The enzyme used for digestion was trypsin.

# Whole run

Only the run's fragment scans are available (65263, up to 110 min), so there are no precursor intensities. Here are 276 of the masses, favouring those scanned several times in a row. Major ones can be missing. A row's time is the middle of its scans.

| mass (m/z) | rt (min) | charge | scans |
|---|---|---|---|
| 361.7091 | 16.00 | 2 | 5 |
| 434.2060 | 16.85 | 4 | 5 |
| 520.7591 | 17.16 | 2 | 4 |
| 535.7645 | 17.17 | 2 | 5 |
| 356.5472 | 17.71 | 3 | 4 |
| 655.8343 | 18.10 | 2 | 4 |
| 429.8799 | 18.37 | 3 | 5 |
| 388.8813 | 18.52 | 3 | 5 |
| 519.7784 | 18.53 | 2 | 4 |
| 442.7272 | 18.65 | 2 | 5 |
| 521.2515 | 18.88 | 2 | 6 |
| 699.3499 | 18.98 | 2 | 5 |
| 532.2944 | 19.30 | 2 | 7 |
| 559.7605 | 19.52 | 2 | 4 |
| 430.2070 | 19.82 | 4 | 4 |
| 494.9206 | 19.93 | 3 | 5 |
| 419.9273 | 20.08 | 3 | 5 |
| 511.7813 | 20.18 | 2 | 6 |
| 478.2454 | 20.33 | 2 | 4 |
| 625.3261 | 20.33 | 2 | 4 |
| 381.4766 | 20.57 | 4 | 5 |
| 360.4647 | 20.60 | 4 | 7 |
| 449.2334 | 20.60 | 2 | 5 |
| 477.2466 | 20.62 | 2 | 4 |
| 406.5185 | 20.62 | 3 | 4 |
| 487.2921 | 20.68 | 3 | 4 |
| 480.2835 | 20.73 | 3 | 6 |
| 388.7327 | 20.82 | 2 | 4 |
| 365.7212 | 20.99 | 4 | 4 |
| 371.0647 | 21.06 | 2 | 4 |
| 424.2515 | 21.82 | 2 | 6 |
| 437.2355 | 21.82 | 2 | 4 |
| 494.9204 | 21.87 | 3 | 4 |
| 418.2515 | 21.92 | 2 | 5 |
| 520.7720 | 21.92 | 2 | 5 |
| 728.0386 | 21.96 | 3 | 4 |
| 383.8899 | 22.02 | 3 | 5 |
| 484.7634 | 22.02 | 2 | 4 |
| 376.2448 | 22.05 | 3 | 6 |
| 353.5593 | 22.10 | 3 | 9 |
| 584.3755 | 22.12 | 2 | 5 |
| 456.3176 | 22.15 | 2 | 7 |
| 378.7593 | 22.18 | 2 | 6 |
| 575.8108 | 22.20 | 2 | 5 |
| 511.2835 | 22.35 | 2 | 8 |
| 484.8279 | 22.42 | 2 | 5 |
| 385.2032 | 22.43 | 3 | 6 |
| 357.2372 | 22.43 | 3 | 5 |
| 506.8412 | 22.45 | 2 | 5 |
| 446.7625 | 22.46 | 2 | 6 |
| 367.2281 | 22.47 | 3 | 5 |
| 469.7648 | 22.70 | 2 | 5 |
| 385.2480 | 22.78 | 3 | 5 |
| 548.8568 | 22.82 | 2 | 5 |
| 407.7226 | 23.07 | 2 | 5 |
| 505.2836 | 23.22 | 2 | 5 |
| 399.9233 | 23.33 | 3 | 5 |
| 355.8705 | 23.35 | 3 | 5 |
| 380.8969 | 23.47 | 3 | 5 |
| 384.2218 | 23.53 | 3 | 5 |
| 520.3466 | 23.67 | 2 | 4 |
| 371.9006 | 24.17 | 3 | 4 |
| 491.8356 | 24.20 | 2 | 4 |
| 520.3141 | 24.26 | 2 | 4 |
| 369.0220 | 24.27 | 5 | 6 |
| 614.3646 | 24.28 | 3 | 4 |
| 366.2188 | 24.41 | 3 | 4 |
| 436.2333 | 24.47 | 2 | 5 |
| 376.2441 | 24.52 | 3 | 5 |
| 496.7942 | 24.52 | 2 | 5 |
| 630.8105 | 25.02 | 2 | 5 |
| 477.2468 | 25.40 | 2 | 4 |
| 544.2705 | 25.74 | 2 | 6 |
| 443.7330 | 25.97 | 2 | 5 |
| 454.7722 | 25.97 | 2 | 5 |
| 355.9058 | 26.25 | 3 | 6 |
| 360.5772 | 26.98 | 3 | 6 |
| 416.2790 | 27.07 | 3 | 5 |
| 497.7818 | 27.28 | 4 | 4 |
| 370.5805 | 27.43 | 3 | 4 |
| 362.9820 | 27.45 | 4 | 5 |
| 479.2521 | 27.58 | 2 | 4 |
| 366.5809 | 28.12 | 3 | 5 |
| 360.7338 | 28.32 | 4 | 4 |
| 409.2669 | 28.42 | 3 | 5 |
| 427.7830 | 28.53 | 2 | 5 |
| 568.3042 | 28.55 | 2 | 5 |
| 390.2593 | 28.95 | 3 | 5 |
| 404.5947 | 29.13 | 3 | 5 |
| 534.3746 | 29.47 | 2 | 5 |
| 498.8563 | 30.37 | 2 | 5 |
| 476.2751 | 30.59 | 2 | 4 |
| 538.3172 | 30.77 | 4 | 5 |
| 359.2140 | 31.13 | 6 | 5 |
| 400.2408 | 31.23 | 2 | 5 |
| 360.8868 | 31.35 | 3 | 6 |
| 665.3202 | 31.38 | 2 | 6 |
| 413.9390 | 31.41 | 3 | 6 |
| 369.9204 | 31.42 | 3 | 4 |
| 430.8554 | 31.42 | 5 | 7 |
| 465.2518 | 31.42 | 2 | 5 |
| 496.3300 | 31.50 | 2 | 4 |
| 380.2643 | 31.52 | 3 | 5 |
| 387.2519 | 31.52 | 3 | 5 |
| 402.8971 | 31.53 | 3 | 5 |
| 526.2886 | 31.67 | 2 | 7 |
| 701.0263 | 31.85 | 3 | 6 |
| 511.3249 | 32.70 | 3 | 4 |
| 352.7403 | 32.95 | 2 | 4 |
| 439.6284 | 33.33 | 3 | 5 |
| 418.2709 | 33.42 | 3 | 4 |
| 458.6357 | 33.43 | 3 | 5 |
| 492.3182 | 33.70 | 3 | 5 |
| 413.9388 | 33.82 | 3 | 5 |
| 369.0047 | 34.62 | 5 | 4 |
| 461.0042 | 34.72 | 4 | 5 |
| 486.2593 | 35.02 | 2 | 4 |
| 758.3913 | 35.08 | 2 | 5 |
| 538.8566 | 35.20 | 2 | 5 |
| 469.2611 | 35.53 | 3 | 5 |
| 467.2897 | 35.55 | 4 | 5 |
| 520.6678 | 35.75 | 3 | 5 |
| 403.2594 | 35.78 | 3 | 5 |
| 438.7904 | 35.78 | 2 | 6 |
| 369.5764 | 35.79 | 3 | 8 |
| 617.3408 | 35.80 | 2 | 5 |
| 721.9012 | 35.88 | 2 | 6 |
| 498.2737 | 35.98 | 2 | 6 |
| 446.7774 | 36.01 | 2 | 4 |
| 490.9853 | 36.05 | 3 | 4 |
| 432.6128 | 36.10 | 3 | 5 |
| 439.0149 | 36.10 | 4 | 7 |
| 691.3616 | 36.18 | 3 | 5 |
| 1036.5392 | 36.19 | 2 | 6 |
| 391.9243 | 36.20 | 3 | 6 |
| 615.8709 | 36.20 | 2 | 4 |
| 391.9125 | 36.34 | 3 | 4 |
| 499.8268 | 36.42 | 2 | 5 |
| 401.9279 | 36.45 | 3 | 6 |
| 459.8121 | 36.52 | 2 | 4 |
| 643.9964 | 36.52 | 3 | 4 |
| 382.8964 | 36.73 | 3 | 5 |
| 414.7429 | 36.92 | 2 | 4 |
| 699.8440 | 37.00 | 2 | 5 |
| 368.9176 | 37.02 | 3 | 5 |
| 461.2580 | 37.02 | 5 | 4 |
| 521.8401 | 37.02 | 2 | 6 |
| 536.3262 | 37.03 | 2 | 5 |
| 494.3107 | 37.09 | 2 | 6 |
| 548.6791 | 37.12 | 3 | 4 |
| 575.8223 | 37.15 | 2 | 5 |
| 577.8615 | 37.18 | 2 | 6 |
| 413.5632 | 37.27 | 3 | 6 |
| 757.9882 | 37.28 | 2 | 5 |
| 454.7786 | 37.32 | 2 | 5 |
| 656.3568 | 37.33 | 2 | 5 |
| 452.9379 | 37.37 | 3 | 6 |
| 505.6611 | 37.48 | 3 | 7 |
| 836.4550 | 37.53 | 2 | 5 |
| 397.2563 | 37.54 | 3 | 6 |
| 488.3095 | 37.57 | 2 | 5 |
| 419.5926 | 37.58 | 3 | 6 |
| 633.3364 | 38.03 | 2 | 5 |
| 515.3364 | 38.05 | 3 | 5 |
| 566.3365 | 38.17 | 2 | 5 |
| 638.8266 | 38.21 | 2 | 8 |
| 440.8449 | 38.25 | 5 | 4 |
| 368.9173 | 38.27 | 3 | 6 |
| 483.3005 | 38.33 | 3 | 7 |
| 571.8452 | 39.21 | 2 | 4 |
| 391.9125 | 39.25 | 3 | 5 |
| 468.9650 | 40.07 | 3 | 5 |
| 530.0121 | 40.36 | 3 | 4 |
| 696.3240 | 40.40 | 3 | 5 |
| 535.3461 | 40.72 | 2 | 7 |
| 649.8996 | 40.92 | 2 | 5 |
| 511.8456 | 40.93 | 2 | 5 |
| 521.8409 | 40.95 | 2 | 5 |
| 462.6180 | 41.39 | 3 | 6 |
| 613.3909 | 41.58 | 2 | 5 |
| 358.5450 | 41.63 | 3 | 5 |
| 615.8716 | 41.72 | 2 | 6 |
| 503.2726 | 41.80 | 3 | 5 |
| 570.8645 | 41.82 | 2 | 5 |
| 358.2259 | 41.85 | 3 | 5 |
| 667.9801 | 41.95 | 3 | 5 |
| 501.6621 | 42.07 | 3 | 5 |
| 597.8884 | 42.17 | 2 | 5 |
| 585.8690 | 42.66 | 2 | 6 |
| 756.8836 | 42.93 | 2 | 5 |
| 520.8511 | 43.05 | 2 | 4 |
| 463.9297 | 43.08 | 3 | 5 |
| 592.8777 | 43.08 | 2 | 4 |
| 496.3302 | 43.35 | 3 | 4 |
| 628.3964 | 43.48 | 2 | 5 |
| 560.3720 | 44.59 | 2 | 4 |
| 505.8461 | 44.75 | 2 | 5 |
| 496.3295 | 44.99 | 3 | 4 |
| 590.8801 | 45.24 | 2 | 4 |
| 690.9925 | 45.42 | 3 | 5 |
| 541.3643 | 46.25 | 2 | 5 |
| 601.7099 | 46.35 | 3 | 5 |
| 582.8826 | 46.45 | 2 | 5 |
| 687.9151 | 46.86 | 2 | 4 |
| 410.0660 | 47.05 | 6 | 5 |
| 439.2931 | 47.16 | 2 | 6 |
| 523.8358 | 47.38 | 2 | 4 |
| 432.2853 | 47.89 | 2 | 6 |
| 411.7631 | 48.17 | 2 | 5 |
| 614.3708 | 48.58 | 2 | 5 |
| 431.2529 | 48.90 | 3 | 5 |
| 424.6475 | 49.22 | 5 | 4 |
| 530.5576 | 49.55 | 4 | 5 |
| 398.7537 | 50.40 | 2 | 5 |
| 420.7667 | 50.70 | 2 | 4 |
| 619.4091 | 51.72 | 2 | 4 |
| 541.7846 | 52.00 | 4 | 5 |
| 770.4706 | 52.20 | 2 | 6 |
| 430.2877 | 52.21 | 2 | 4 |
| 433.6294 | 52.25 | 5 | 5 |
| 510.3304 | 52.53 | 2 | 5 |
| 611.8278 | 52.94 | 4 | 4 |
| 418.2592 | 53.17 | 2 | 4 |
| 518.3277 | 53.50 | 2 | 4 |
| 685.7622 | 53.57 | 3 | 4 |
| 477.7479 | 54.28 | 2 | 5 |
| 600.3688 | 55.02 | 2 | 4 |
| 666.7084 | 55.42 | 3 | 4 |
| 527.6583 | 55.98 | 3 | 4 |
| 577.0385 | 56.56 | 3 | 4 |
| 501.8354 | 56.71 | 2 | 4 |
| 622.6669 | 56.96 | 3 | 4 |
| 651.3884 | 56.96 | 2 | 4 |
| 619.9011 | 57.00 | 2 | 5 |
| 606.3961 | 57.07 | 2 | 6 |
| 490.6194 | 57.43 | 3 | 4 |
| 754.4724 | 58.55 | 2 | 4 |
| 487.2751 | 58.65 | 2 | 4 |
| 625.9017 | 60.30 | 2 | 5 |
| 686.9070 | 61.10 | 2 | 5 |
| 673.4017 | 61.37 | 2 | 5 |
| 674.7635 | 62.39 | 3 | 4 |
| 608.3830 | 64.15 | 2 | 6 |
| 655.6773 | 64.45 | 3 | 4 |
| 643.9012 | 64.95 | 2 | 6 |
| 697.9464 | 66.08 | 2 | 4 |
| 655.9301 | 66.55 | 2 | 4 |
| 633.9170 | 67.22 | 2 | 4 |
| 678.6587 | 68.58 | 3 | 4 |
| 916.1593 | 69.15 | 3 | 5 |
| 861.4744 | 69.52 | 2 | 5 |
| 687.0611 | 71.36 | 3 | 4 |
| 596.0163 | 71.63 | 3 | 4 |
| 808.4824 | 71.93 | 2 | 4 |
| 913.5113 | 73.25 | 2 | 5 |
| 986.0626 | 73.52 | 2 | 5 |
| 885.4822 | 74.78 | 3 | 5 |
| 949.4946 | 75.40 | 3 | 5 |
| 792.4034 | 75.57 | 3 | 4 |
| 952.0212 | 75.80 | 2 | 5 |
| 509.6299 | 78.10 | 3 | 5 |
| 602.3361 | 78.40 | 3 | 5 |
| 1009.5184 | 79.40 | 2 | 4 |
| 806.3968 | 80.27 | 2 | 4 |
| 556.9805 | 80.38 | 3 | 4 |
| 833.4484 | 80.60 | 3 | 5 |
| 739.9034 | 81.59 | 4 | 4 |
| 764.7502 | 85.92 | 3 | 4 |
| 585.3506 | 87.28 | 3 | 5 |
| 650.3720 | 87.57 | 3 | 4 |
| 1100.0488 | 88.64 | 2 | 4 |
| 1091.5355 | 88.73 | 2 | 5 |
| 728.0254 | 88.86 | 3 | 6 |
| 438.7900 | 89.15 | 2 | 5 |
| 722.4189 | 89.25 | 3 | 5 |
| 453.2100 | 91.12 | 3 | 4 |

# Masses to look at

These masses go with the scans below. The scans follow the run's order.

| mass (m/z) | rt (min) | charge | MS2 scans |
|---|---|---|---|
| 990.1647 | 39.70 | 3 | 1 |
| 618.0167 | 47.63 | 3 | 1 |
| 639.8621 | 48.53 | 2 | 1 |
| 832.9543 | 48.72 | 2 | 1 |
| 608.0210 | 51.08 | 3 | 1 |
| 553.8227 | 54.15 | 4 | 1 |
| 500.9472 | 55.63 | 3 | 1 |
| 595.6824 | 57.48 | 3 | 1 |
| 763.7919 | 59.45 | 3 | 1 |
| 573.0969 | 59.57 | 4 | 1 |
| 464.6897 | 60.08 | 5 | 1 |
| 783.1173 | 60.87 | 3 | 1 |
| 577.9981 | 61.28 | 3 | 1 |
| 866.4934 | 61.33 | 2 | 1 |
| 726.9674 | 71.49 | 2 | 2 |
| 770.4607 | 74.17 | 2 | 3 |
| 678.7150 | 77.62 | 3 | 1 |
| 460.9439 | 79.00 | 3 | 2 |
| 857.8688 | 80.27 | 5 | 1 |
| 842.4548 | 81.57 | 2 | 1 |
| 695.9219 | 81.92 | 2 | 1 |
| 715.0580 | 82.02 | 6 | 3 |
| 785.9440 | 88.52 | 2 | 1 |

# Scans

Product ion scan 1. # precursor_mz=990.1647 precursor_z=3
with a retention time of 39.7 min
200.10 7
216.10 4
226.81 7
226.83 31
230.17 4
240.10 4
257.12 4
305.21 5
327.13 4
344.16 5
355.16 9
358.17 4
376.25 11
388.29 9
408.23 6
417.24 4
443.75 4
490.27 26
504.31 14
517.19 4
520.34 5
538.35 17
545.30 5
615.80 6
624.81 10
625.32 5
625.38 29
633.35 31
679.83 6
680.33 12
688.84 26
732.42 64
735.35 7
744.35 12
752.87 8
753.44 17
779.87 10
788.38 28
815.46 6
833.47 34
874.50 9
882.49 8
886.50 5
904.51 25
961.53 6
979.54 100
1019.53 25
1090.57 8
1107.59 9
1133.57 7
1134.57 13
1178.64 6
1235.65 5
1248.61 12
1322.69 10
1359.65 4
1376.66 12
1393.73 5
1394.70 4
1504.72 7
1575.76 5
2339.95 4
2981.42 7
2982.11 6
Top candidate: [TMTpro]-AQEVTADN[Deamidated]NQQAASGAQPEQSK[TMTpro]S
Reliability: 0.55
Could also be: [TMTpro]-AQEVTADNN[Deamidated]QQAASGAQPEQSK[TMTpro]S (0.40)
The doubt is over which residue is modified.
Labelled peaks (top candidate): y2 = 538.35, y3 = 625.38, y4 = 753.44, y5 = 882.49, y6 = 979.54, y6(2+) = 490.27, y7 = 1107.59, y8 = 1178.64, y9 = 1235.65, y10 = 1322.69, y11 = 1393.73, b1 = 376.25, b2 = 504.31, b3 = 633.35, b4 = 732.42, b5 = 833.47, b6 = 904.51, b7 = 1019.53, b8 = 1134.57, b9 = 1248.61, b10 = 1376.66, b11 = 1504.72, b12 = 1575.76, y2-H2O = 520.34, y6-H2O = 961.53, y7-NH3 = 1090.57, y7-H2O(2+) = 545.30, b5-H2O = 815.46, b6-H2O = 886.50, b10-NH3 = 1359.65, int. QA = 200.10, int. QS = 216.10, int. QQ = 257.12, int. SGAQ = 344.16, int. QPE = 355.16, int. QAAS = 358.17, int. PEQSK[TMTpro] = 874.50, whole tag = 305.21

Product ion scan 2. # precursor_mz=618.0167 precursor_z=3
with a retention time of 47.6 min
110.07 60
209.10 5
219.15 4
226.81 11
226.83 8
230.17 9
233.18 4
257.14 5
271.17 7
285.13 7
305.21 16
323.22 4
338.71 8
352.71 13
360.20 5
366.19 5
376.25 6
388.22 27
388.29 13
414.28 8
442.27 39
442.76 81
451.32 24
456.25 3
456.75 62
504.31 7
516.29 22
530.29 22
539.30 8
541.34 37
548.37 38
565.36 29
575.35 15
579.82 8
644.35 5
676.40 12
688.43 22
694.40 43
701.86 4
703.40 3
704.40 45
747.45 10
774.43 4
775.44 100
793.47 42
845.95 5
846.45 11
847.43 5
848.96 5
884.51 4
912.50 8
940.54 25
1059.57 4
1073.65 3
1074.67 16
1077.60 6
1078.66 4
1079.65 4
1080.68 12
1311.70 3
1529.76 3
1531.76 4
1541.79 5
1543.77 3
Top candidate: [TMTpro]-HVYAHFVENK[TMTpro]
Reliability: 0.99
Could also be: none close
Labelled peaks: y1 = 451.32, y2 = 565.36, y3 = 694.40, y4 = 793.47, y5 = 940.54, y6 = 1077.60, y6(2+) = 539.30, y8 = 1311.70, b1 = 442.27, b2 = 541.34, b2(2+) = 271.17, b3 = 704.40, b3(2+) = 352.71, b4 = 775.44, b4(2+) = 388.22, b5 = 912.50, b5(2+) = 456.75, b6 = 1059.57, b6(2+) = 530.29, b7(2+) = 579.82, b8(2+) = 644.35, y3-H2O = 676.40, a1 = 414.28, a4 = 747.45, a5 = 884.51, int. AH = 209.10, int. HF-CO = 257.14, int. HF = 285.13, Imm-H = 110.07, whole tag = 305.21

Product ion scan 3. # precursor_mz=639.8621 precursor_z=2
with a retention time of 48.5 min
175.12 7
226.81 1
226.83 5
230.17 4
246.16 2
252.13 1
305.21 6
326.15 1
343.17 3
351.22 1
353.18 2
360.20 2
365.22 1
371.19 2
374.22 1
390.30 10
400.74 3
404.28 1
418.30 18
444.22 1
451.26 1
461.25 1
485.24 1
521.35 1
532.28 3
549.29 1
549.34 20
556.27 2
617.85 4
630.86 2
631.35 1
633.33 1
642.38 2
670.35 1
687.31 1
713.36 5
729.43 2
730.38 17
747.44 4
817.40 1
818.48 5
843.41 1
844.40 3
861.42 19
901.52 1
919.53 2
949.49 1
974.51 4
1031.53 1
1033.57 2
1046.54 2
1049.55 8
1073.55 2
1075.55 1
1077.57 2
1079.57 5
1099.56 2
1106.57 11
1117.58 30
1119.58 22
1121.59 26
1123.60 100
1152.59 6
Top candidate: [TMTpro]-IMPTATNAR
Reliability: 0.99
Could also be: none close
Labelled peaks: y1 = 175.12, y2 = 246.16, y3 = 360.20, y4 = 461.25, y5 = 532.28, y6 = 633.33, y7 = 730.38, y8 = 861.42, b1 = 418.30, b2 = 549.34, b4 = 747.44, b5 = 818.48, b6 = 919.53, b7 = 1033.57, y3-NH3 = 343.17, y4-NH3 = 444.22, y7-NH3 = 713.36, y8-H2O = 843.41, y8-NH3 = 844.40, b4-H2O = 729.43, b6-H2O = 901.52, a1 = 390.30, a2 = 521.35, p-H2O(2+) = 630.86, p-NH3(2+) = 631.35, int. PTAT = 371.19, int. PTATN = 485.24, int. PTATNA = 556.27, whole tag = 305.21

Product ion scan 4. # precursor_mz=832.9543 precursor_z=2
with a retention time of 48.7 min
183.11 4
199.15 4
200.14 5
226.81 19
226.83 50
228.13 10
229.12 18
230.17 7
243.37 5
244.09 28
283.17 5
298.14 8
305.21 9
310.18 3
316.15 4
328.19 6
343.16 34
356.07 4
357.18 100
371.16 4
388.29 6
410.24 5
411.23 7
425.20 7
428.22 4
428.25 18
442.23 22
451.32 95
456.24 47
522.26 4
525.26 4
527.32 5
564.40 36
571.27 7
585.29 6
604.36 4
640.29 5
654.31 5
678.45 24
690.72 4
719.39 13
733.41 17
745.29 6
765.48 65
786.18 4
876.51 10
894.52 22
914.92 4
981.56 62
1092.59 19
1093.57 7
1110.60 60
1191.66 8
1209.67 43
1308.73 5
Top candidate: IDQVVESESNLK[TMTpro]
Reliability: 0.99
Could also be: none close
Labelled peaks: y1 = 451.32, y2 = 564.40, y3 = 678.45, y4 = 765.48, y5 = 894.52, y6 = 981.56, y7 = 1110.60, y8 = 1209.67, y9 = 1308.73, b2 = 229.12, b3 = 357.18, b4 = 456.24, y5-H2O = 876.51, y7-H2O = 1092.59, y7-NH3 = 1093.57, y8-H2O = 1191.66, a4 = 428.25, int. VV = 199.15, int. QV-CO = 200.14, int. QV = 228.13, int. DQ = 244.09, int. VES-H2O = 298.14, int. VVE-H2O = 310.18, int. VES = 316.15, int. VVE = 328.19, int. DQV = 343.16, int. DQVV = 442.23, whole tag = 305.21

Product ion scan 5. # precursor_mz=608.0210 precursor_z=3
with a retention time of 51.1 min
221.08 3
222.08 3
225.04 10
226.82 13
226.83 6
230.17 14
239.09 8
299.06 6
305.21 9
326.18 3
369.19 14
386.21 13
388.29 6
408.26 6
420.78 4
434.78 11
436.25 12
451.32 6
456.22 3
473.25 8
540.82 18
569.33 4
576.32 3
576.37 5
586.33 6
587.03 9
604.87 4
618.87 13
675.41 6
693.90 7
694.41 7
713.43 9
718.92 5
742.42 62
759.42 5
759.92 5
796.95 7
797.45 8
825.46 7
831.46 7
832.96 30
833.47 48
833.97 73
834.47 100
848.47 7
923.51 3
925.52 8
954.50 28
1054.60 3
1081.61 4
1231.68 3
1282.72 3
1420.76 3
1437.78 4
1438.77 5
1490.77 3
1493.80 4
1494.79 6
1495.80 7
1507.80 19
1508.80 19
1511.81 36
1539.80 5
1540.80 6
Top candidate: [TMTpro]-MK[TMTpro]PDGVISPGGR
Reliability: 0.99
Could also be: none close
Labelled peaks: y4 = 386.21, y5 = 473.25, y6 = 586.33, y8 = 742.42, y10 = 954.50, y11(2+) = 693.90, b1 = 436.25, b2(2+) = 434.78, b4(2+) = 540.82, b5(2+) = 569.33, b6(2+) = 618.87, b7(2+) = 675.41, b8(2+) = 718.92, y4-NH3 = 369.19, y5-NH3 = 456.22, a1 = 408.26, whole tag = 305.21, y11(2+) isotope = 694.41

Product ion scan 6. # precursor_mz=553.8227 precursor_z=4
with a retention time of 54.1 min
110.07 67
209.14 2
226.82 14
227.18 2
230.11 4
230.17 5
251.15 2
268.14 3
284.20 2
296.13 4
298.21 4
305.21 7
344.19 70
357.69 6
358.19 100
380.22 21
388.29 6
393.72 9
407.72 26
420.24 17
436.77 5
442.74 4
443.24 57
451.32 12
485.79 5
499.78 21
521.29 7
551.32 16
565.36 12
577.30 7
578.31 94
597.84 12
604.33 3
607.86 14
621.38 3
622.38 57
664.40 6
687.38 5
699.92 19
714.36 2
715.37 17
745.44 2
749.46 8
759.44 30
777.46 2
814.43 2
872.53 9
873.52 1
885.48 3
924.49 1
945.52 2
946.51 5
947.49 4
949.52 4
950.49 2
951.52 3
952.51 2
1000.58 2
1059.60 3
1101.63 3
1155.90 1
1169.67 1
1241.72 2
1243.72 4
Top candidate: [TMTpro]-DTGHVAIITQLHGNK[TMTpro]
Reliability: 0.99
Could also be: none close
Labelled peaks: y1 = 451.32, y2 = 565.36, y3 = 622.38, y4 = 759.44, y4(2+) = 380.22, y5 = 872.53, y5(2+) = 436.77, y6 = 1000.58, y7 = 1101.63, y7(2+) = 551.32, y8(2+) = 607.86, y9(2+) = 664.40, y10(2+) = 699.92, y11(2+) = 749.46, b1 = 420.24, b2 = 521.29, b3 = 578.31, b4 = 715.37, b4(2+) = 358.19, b5 = 814.43, b5(2+) = 407.72, b6 = 885.48, b6(2+) = 443.24, b7(2+) = 499.78, b9-H2O(2+) = 597.84, a4 = 687.38, int. II = 227.18, int. TQ = 230.11, int. LH = 251.15, int. VAI = 284.20, int. TGH = 296.13, int. AII = 298.21, Imm-H = 110.07, whole tag = 305.21

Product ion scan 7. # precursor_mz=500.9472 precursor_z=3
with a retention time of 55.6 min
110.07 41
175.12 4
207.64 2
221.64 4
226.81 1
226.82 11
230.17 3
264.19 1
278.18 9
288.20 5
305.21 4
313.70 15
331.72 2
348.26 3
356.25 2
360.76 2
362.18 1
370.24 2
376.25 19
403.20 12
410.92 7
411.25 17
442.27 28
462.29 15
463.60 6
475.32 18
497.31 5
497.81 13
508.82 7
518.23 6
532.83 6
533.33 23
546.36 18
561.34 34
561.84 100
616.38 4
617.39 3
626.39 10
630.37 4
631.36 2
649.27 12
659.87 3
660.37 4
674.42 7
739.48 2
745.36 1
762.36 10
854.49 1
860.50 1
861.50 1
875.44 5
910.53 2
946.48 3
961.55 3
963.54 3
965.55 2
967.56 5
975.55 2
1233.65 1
Top candidate: [TMTpro]-HIAIIMDGNGR
Reliability: 0.99
Could also be: none close
Labelled peaks: y1 = 175.12, y4 = 403.20, y5 = 518.23, y6 = 649.27, y7 = 762.36, y8 = 875.44, y9 = 946.48, b1 = 442.27, b1(2+) = 221.64, b2(2+) = 278.18, b3 = 626.39, b3(2+) = 313.70, b4 = 739.48, b4(2+) = 370.24, Imm-H = 110.07, whole tag = 305.21

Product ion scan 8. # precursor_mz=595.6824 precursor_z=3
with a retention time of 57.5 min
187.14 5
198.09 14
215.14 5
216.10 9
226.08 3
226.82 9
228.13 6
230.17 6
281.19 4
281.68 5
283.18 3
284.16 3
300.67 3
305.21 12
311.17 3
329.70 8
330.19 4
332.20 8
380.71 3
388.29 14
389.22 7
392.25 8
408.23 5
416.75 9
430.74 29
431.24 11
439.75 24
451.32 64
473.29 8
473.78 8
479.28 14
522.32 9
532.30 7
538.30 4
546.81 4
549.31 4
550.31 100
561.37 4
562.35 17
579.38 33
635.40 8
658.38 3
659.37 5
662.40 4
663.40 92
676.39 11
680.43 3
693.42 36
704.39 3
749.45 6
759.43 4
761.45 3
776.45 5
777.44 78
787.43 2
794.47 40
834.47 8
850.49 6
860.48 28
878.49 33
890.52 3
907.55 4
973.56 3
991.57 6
Top candidate: [TMTpro]-SSALNTLTNQK[TMTpro]
Reliability: 0.99
Could also be: none close
Labelled peaks: y1 = 451.32, y2 = 579.38, y3 = 693.42, y4 = 794.47, y5 = 907.55, b1 = 392.25, b2 = 479.28, b3 = 550.31, b4 = 663.40, b5 = 777.44, b6 = 878.49, b7 = 991.57, y2-H2O = 561.37, y2-NH3 = 562.35, y2-NH3(2+) = 281.68, y3-NH3 = 676.39, y4-NH3(2+) = 389.22, y5-NH3 = 890.52, b3-H2O = 532.30, b5-H2O = 759.43, b6-H2O = 860.48, b7-H2O = 973.56, a3 = 522.32, a4 = 635.40, a5 = 749.45, a6 = 850.49, int. TL-CO = 187.14, int. NT-H2O = 198.09, int. TL = 215.14, int. NT = 216.10, int. LN = 228.13, whole tag = 305.21

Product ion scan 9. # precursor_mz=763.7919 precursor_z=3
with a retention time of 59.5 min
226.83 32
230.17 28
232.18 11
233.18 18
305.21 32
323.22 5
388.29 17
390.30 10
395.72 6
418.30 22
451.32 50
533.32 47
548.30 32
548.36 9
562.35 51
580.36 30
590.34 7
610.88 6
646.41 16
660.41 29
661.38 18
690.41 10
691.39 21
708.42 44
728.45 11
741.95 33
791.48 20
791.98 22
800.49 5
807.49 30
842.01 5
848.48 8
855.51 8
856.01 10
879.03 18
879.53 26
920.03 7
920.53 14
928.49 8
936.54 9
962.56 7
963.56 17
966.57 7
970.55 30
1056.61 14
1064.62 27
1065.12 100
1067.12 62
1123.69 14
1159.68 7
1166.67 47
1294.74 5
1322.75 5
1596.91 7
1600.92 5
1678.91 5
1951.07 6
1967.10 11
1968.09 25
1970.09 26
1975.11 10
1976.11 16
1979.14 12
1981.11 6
Top candidate: [TMTpro]-LDGTK[TMTpro]PVYVQEK[TMTpro]
Reliability: 0.99
Could also be: none close
Labelled peaks: y1 = 451.32, y2 = 580.36, y3 = 708.42, y4 = 807.49, y5 = 970.55, y7 = 1166.67, y10(2+) = 879.03, y11(2+) = 936.54, b1 = 418.30, b2 = 533.32, b3 = 590.34, b4 = 691.39, b5 = 1123.69, b5(2+) = 562.35, b6(2+) = 610.88, b7(2+) = 660.41, b8(2+) = 741.95, b9(2+) = 791.48, b10(2+) = 855.51, b11(2+) = 920.03, y3-H2O = 690.41, y9-NH3(2+) = 842.01, a1 = 390.30, whole tag = 305.21, b9(2+) isotope = 791.98, b10(2+) isotope = 856.01, y10(2+) isotope = 879.53, b11(2+) isotope = 920.53

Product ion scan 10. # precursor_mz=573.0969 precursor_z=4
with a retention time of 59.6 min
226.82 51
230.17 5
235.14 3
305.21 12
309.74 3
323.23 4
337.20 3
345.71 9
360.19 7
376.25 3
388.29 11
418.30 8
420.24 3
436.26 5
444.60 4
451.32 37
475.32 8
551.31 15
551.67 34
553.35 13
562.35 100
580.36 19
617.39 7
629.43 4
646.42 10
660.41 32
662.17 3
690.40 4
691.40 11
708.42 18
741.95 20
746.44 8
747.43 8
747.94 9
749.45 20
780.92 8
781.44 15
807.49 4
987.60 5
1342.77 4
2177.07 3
The same neutral mass as scan 9, in a different charge state and at about the same time. The peaks in common include scan 9's b4, b5(2+), b7(2+), b8(2+), y1, y2, y3 and y4.
Top candidate: [TMTpro]-LDGTK[TMTpro]PVYVQEK[TMTpro]
Reliability: 0.99
Could also be: none close
Labelled peaks: y1 = 451.32, y2 = 580.36, y3 = 708.42, y4 = 807.49, b1 = 418.30, b4 = 691.40, b5(2+) = 562.35, b7(2+) = 660.41, b8(2+) = 741.95, y3-H2O = 690.40, y3-H2O(2+) = 345.71, b5-H2O(2+) = 553.35, int. PVY = 360.19, int. K[TMTpro]PV = 629.43, whole tag = 305.21

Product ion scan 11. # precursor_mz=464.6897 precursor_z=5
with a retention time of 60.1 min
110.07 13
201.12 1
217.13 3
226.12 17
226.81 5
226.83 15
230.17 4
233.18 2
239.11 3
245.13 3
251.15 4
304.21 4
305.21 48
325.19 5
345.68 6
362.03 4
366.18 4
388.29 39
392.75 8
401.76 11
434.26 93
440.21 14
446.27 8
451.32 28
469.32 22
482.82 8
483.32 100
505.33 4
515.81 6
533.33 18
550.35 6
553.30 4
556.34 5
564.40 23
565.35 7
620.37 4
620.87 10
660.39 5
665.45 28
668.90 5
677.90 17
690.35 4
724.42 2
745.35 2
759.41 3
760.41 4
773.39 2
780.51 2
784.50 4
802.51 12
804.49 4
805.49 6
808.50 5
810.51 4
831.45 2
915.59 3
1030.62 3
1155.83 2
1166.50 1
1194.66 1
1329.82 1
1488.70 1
Top candidate: [TMTpro]-EVK[TMTpro]PQVDIHTLK[TMTpro]
Reliability: 0.99
Could also be: none close
Labelled peaks: y1 = 451.32, y2 = 564.40, y3 = 665.45, y4 = 802.51, y4(2+) = 401.76, y5 = 915.59, y6 = 1030.62, y6(2+) = 515.81, y7(2+) = 565.35, y9(2+) = 677.90, b1 = 434.26, b2 = 533.33, b3(2+) = 483.32, y4-H2O = 784.50, y4-H2O(2+) = 392.75, y7-H2O(2+) = 556.34, y8-H2O(2+) = 620.37, y8-NH3(2+) = 620.87, y9-H2O(2+) = 668.90, a2 = 505.33, int. PQ = 226.12, int. HT = 239.11, int. IH = 251.15, int. PQV = 325.19, int. DIH = 366.18, int. PQVD = 440.21, int. PQVDI = 553.30, int. PQVDIH = 690.35, Imm-H = 110.07, whole tag = 305.21

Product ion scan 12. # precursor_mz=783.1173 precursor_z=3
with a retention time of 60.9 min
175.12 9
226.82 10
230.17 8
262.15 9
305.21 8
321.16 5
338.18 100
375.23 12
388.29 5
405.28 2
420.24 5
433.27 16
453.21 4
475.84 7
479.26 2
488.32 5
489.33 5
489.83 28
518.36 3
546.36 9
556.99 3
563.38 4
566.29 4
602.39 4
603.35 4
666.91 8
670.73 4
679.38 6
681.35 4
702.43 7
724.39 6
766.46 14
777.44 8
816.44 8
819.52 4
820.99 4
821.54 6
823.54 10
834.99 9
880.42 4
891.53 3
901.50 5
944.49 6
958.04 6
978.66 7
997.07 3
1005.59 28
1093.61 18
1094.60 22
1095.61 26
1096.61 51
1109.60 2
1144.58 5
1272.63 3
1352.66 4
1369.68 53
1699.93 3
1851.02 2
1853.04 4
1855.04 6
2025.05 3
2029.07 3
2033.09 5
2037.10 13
Top candidate: [TMTpro]-QLK[TMTpro]PQEAQHLLDYR
Reliability: 0.99
Could also be: none close
Labelled peaks: y1 = 175.12, y2 = 338.18, y3 = 453.21, y4 = 566.29, y5 = 679.38, y6 = 816.44, y7 = 944.49, y9 = 1144.58, y10 = 1272.63, y11 = 1369.68, y12(2+) = 901.50, y13(2+) = 958.04, b1 = 433.27, b2 = 546.36, b3 = 978.66, b3(2+) = 489.83, b5(2+) = 602.39, b6(2+) = 666.91, b7(2+) = 702.43, b8(2+) = 766.46, b9(2+) = 834.99, b10(2+) = 891.53, b12(2+) = 1005.59, y2-NH3 = 321.16, y11-NH3 = 1352.66, b12-NH3(2+) = 997.07, a1 = 405.28, a2 = 518.36, p-NH3(3+) = 777.44, int. HLLD = 479.26, whole tag = 305.21

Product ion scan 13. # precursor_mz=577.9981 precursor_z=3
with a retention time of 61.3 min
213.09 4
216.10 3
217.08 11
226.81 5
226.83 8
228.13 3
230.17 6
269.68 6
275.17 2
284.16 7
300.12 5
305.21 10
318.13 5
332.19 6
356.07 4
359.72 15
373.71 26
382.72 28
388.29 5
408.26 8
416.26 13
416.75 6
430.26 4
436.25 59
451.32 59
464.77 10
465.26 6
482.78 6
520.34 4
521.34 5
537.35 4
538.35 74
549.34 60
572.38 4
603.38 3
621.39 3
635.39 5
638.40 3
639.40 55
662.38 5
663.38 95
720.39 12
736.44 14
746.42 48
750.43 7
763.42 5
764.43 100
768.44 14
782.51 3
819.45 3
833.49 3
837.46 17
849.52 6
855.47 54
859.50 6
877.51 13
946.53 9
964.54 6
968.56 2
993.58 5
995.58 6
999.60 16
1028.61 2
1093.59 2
Top candidate: [TMTpro]-MINTISETSK[TMTpro]
Reliability: 0.99
Could also be: none close
Labelled peaks: y1 = 451.32, y2 = 538.35, y2(2+) = 269.68, y3 = 639.40, y4 = 768.44, y5 = 855.47, y6 = 968.56, b1 = 436.25, b2 = 549.34, b3 = 663.38, b4 = 764.43, b5 = 877.51, b6 = 964.54, b7 = 1093.59, y2-H2O = 520.34, y3-H2O = 621.39, y4-H2O = 750.43, y5-H2O = 837.46, b4-H2O = 746.42, b5-H2O = 859.50, b6-H2O = 946.53, a1 = 408.26, a2 = 521.34, a3 = 635.39, a4 = 736.44, a5 = 849.52, int. NT = 216.10, int. SE = 217.08, int. IN = 228.13, int. SET-H2O = 300.12, int. SET = 318.13, whole tag = 305.21

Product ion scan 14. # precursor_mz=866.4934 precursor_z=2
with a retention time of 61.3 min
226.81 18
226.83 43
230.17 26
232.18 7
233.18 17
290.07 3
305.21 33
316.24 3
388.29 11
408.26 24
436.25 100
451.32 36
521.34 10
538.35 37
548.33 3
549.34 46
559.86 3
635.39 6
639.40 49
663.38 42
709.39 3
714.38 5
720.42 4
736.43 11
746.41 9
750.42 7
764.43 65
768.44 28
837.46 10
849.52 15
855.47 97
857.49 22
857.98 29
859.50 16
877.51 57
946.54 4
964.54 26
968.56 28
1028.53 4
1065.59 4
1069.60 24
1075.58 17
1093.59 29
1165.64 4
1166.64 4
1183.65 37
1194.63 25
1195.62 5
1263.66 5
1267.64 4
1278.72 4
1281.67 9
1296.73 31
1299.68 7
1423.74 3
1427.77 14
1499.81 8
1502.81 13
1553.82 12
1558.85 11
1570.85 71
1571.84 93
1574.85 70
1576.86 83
The same neutral mass as scan 13, at another charge and at about the same time. Recurring here: scan 13's b6, b7, y1, y2, y3, y4, y5 and y6.
Top candidate: [TMTpro]-MINTISETSK[TMTpro]
Reliability: 0.99
Could also be: none close
Labelled peaks: y1 = 451.32, y2 = 538.35, y3 = 639.40, y4 = 768.44, y5 = 855.47, y6 = 968.56, y7 = 1069.60, y8 = 1183.65, y9 = 1296.73, b1 = 436.25, b2 = 549.34, b3 = 663.38, b4 = 764.43, b5 = 877.51, b6 = 964.54, b7 = 1093.59, b8 = 1194.63, b9 = 1281.67, y5-H2O = 837.46, y8-H2O = 1165.64, y9-H2O = 1278.72, b4-H2O = 746.41, b5-H2O = 859.50, b6-H2O = 946.54, b7-H2O = 1075.58, b9-H2O = 1263.66, a1 = 408.26, a2 = 521.34, a3 = 635.39, a4 = 736.43, a5 = 849.52, a7 = 1065.59, a8 = 1166.64, p-H2O(2+) = 857.49, p-NH3(2+) = 857.98, whole tag = 305.21

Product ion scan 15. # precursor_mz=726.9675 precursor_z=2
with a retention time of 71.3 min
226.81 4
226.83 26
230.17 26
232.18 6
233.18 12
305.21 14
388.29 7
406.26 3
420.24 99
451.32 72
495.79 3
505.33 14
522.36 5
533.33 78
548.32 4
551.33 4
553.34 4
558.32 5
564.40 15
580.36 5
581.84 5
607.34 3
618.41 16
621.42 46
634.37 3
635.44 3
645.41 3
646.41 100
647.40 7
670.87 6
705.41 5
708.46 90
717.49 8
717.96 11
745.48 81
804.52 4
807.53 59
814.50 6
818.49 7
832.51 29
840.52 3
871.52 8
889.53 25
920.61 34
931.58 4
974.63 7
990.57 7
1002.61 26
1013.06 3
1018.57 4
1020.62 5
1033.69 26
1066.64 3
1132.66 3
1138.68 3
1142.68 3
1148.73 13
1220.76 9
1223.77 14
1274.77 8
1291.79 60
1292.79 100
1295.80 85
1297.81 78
Top candidate: [TMTpro]-DIIVSGLK[TMTpro]
Reliability: 0.99
Could also be: none close
Labelled peaks: y1 = 451.32, y2 = 564.40, y3 = 621.42, y4 = 708.46, y5 = 807.53, y6 = 920.61, y7 = 1033.69, b1 = 420.24, b2 = 533.33, b3 = 646.41, b4 = 745.48, b5 = 832.51, b6 = 889.53, b7 = 1002.61, b5-H2O = 814.50, b6-H2O = 871.52, a2 = 505.33, a3 = 618.41, a4 = 717.49, a5 = 804.52, p-H2O(2+) = 717.96, whole tag = 305.21
Looks chimeric with: [TMTpro]-TVEAILAK[TMTpro]/2 at m/z 726.97, with y2 = 522.36, b3 = 634.37, y3 = 635.44, b4 = 705.41, b5 = 818.49, b6 = 931.58

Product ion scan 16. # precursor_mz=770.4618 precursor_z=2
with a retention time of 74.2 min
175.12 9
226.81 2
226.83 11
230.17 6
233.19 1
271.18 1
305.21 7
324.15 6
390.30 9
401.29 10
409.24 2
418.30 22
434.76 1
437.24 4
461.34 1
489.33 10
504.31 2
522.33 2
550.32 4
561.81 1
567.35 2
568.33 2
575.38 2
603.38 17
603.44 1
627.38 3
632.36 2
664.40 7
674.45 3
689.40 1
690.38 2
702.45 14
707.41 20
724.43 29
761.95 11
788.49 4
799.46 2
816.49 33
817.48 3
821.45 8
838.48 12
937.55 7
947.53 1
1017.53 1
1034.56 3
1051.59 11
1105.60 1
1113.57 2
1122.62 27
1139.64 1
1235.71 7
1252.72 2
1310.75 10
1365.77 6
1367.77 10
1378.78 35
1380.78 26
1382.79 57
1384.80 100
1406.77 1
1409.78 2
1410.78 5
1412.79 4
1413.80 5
Top candidate: [TMTpro]-LANVNPPELLR
Reliability: 0.99
Could also be: none close
Labelled peaks: y1 = 175.12, y3 = 401.29, y5 = 627.38, y6 = 724.43, y7 = 838.48, y8 = 937.55, y9 = 1051.59, y10 = 1122.62, b1 = 418.30, b2 = 489.33, b3 = 603.38, b4 = 702.45, b5 = 816.49, b8 = 1139.64, b9 = 1252.72, y2-NH3 = 271.18, y6-NH3 = 707.41, y7-NH3 = 821.45, y9-NH3 = 1034.56, y10-NH3 = 1105.60, b5-NH3 = 799.46, a1 = 390.30, a2 = 461.34, a3 = 575.38, a4 = 674.45, a5 = 788.49, p-NH3(2+) = 761.95, int. PPE = 324.15, int. PPEL = 437.24, int. PPELL = 550.32, whole tag = 305.21

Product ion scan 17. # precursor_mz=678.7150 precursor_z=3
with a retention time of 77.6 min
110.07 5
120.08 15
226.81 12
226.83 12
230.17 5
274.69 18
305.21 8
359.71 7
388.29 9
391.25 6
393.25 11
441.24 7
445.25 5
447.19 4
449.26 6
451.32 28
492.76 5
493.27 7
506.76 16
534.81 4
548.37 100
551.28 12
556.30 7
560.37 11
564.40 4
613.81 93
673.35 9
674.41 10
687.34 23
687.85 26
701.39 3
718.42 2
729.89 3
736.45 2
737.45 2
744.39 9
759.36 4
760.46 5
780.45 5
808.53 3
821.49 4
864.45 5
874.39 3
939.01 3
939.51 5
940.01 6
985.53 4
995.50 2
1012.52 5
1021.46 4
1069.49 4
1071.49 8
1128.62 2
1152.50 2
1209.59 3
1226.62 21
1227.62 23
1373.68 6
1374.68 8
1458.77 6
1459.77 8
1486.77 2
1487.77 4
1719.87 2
Top candidate: [TMTpro]-RGAEYMVDFLPK[TMTpro]
Reliability: 0.99
Could also be: none close
Labelled peaks: y1 = 451.32, y2 = 548.37, y2(2+) = 274.69, y4 = 808.53, b4 = 718.42, b4(2+) = 359.71, b5(2+) = 441.24, b6 = 1012.52, b6(2+) = 506.76, b7(2+) = 556.30, b8 = 1226.62, b8(2+) = 613.81, b9 = 1373.68, b9(2+) = 687.34, b10 = 1486.77, b4-NH3 = 701.39, b5-NH3 = 864.45, b6-NH3 = 995.50, b8-NH3 = 1209.59, a10 = 1458.77, Imm-F = 120.08, whole tag = 305.21, b9(2+) isotope = 687.85, b8 isotope = 1227.62, b9 isotope = 1374.68, a10 isotope = 1459.77, b10 isotope = 1487.77

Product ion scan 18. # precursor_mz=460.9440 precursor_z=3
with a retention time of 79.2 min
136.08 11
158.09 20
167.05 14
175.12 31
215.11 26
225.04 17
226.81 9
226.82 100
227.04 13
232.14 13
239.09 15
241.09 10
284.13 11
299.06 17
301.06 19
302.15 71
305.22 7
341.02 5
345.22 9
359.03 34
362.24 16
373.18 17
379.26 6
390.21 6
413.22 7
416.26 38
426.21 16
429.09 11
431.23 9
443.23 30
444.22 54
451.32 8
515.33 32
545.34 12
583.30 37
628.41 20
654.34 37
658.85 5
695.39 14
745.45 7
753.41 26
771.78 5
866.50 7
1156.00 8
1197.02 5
Top candidate: [TMTpro]-YDAVLVAIGR
Reliability: 0.99
Could also be: none close
Labelled peaks: y1 = 175.12, y2 = 232.14, y3 = 345.22, y4 = 416.26, y5 = 515.33, y6 = 628.41, b2 = 583.30, b3 = 654.34, b4 = 753.41, b5 = 866.50, y1-NH3 = 158.09, y2-NH3 = 215.11, Imm-Y = 136.08, whole tag = 305.22

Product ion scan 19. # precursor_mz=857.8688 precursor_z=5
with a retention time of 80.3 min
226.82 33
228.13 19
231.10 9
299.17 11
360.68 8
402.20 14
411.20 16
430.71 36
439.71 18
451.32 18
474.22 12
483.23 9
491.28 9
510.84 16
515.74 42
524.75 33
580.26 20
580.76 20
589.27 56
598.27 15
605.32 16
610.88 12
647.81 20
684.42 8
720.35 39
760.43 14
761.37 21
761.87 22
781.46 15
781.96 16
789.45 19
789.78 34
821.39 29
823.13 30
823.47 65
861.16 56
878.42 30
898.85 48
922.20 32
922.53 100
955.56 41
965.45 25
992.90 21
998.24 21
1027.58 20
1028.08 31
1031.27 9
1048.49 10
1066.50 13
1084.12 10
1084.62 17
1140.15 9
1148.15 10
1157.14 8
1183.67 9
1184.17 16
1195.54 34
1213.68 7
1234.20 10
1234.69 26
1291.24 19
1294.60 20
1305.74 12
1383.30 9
Top candidate: [TMTpro]-DANDTGSTEVQVALLTAQINHLQGHFAEHK[TMTpro]K[TMTpro]
Reliability: 0.99
Could also be: none close
Labelled peaks: y1 = 451.32, y3(2+) = 510.84, y5(2+) = 610.88, y6(2+) = 684.42, y8(2+) = 781.46, y12(2+) = 1027.58, y13(2+) = 1084.12, y14(2+) = 1148.15, y15(2+) = 1183.67, y15(3+) = 789.45, y16(2+) = 1234.20, y16(3+) = 823.13, y19(3+) = 922.20, b2 = 491.28, b3 = 605.32, b4 = 720.35, b5 = 821.39, b6 = 878.42, b7 = 965.45, b8 = 1066.50, b9 = 1195.54, b10 = 1294.60, b8-H2O = 1048.49, int. QVA = 299.17, y8(2+) isotope = 781.96, y15(3+) isotope = 789.78, y16(3+) isotope = 823.47, y19(3+) isotope = 922.53, y12(2+) isotope = 1028.08, y13(2+) isotope = 1084.62, y15(2+) isotope = 1184.17, y16(2+) isotope = 1234.69

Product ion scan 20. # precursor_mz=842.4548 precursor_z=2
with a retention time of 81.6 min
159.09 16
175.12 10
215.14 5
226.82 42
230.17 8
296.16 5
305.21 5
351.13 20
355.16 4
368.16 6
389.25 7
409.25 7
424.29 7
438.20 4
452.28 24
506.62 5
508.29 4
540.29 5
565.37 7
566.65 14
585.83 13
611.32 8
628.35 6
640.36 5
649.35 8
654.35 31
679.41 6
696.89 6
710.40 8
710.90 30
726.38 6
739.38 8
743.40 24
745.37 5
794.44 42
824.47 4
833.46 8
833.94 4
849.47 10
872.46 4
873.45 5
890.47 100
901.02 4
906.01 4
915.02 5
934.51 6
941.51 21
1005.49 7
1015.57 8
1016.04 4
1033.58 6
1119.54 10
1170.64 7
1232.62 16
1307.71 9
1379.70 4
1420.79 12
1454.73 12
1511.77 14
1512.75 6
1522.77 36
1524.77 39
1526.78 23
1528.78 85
Top candidate: [TMTpro]-FLNDFPGAETIR
Reliability: 0.99
Could also be: none close
Labelled peaks: y1 = 175.12, y3 = 389.25, y7 = 743.40, y8 = 890.47, y9 = 1005.49, y10 = 1119.54, y11 = 1232.62, b1 = 452.28, b2 = 565.37, b3 = 679.41, b4 = 794.44, b5 = 941.51, y6-H2O = 628.35, y7-NH3 = 726.38, y8-H2O = 872.46, y8-NH3 = 873.45, a1 = 424.29, p-NH3(2+) = 833.94, int. PGAE = 355.16, whole tag = 305.21

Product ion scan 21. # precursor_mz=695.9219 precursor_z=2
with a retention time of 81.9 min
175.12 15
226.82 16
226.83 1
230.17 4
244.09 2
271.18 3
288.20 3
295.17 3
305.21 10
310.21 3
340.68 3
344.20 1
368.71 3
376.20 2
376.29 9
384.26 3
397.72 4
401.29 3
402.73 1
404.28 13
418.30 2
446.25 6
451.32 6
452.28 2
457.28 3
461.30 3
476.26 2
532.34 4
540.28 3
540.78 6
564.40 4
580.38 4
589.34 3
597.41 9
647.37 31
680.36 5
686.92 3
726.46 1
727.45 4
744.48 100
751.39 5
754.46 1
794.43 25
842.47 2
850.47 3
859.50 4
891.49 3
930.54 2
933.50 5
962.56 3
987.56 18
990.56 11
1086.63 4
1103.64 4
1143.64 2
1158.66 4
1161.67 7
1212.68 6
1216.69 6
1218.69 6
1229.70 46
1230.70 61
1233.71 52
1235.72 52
Top candidate: [TMTpro]-VGADFPVILR
Reliability: 0.99
Could also be: none close
Labelled peaks: y1 = 175.12, y2 = 288.20, y3 = 401.29, y5 = 597.41, y6 = 744.48, y7 = 859.50, y8 = 930.54, y9 = 987.56, b1 = 404.28, b2 = 461.30, b3 = 532.34, b4 = 647.37, b5 = 794.43, b6 = 891.49, b7 = 990.56, b8 = 1103.64, y2-NH3 = 271.18, y3-NH3 = 384.26, y5-NH3 = 580.38, y6-NH3 = 727.45, y7-NH3 = 842.47, a1 = 376.29, a7 = 962.56, p-H2O(2+) = 686.92, int. GAD = 244.09, int. PVI = 310.21, int. FPV = 344.20, int. FPVI = 457.28, whole tag = 305.21

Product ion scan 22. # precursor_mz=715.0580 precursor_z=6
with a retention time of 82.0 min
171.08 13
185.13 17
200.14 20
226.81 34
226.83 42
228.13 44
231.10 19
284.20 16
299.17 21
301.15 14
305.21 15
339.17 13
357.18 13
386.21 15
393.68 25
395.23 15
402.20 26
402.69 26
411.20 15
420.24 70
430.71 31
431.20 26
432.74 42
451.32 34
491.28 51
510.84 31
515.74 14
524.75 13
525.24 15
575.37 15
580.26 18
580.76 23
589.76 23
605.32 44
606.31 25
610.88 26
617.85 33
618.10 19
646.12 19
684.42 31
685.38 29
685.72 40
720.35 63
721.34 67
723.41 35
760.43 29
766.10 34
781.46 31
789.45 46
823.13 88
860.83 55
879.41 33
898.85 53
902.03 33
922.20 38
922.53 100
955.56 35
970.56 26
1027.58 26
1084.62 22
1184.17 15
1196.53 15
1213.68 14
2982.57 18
The same neutral mass as scan 19, in a different charge state, but 2 min later. Shared peaks include scan 19's y3(2+), y5(2+), y6(2+), y8(2+), y12(2+), y15(3+), y16(3+) and y19(3+).
Top candidate: [TMTpro]-DANDTGSTEVQVALLTAQINHLQGHFAEHK[TMTpro]K[TMTpro]
Reliability: 0.99
Could also be: none close
Labelled peaks: y1 = 451.32, y3(2+) = 510.84, y4(2+) = 575.37, y5(2+) = 610.88, y6(2+) = 684.42, y8(2+) = 781.46, y10(2+) = 902.03, y11(2+) = 970.56, y12(2+) = 1027.58, y12(3+) = 685.38, y15(3+) = 789.45, y16(3+) = 823.13, y17(3+) = 860.83, y19(3+) = 922.20, b1 = 420.24, b2 = 491.28, b3 = 605.32, b4 = 720.35, int. VAL = 284.20, int. QVA = 299.17, int. TAQ = 301.15, int. EVQ-H2O = 339.17, int. EVQ = 357.18, whole tag = 305.21, y12(3+) isotope = 685.72, y19(3+) isotope = 922.53

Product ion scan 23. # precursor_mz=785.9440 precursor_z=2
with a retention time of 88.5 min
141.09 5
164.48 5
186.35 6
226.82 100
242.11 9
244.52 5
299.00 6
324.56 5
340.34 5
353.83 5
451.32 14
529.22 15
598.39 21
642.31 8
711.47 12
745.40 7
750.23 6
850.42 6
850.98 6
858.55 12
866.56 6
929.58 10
Top candidate: not identified

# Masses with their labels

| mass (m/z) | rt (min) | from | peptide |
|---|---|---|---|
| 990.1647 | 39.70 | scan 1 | [TMTpro]-AQEVTADN[Deamidated]NQQAASGAQPEQSK[TMTpro]S (site uncertain) |
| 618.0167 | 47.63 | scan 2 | [TMTpro]-HVYAHFVENK[TMTpro] |
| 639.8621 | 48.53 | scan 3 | [TMTpro]-IMPTATNAR |
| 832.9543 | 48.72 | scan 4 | IDQVVESESNLK[TMTpro] |
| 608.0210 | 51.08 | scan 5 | [TMTpro]-MK[TMTpro]PDGVISPGGR |
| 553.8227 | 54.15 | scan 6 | [TMTpro]-DTGHVAIITQLHGNK[TMTpro] |
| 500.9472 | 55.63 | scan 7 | [TMTpro]-HIAIIMDGNGR |
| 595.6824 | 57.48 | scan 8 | [TMTpro]-SSALNTLTNQK[TMTpro] |
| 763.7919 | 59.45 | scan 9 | [TMTpro]-LDGTK[TMTpro]PVYVQEK[TMTpro] |
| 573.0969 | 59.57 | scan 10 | [TMTpro]-LDGTK[TMTpro]PVYVQEK[TMTpro] |
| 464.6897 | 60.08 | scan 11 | [TMTpro]-EVK[TMTpro]PQVDIHTLK[TMTpro] |
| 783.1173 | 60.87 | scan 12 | [TMTpro]-QLK[TMTpro]PQEAQHLLDYR |
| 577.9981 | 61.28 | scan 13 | [TMTpro]-MINTISETSK[TMTpro] |
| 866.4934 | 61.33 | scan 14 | [TMTpro]-MINTISETSK[TMTpro] |
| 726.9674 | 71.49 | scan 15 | [TMTpro]-DIIVSGLK[TMTpro] |
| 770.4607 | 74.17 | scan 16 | [TMTpro]-LANVNPPELLR |
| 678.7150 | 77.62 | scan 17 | [TMTpro]-RGAEYMVDFLPK[TMTpro] |
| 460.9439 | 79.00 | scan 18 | [TMTpro]-YDAVLVAIGR |
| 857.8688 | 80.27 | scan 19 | [TMTpro]-DANDTGSTEVQVALLTAQINHLQGHFAEHK[TMTpro]K[TMTpro] |
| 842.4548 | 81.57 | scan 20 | [TMTpro]-FLNDFPGAETIR |
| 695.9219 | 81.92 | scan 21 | [TMTpro]-VGADFPVILR |
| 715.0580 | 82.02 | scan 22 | [TMTpro]-DANDTGSTEVQVALLTAQINHLQGHFAEHK[TMTpro]K[TMTpro] |
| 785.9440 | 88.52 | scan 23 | unknown |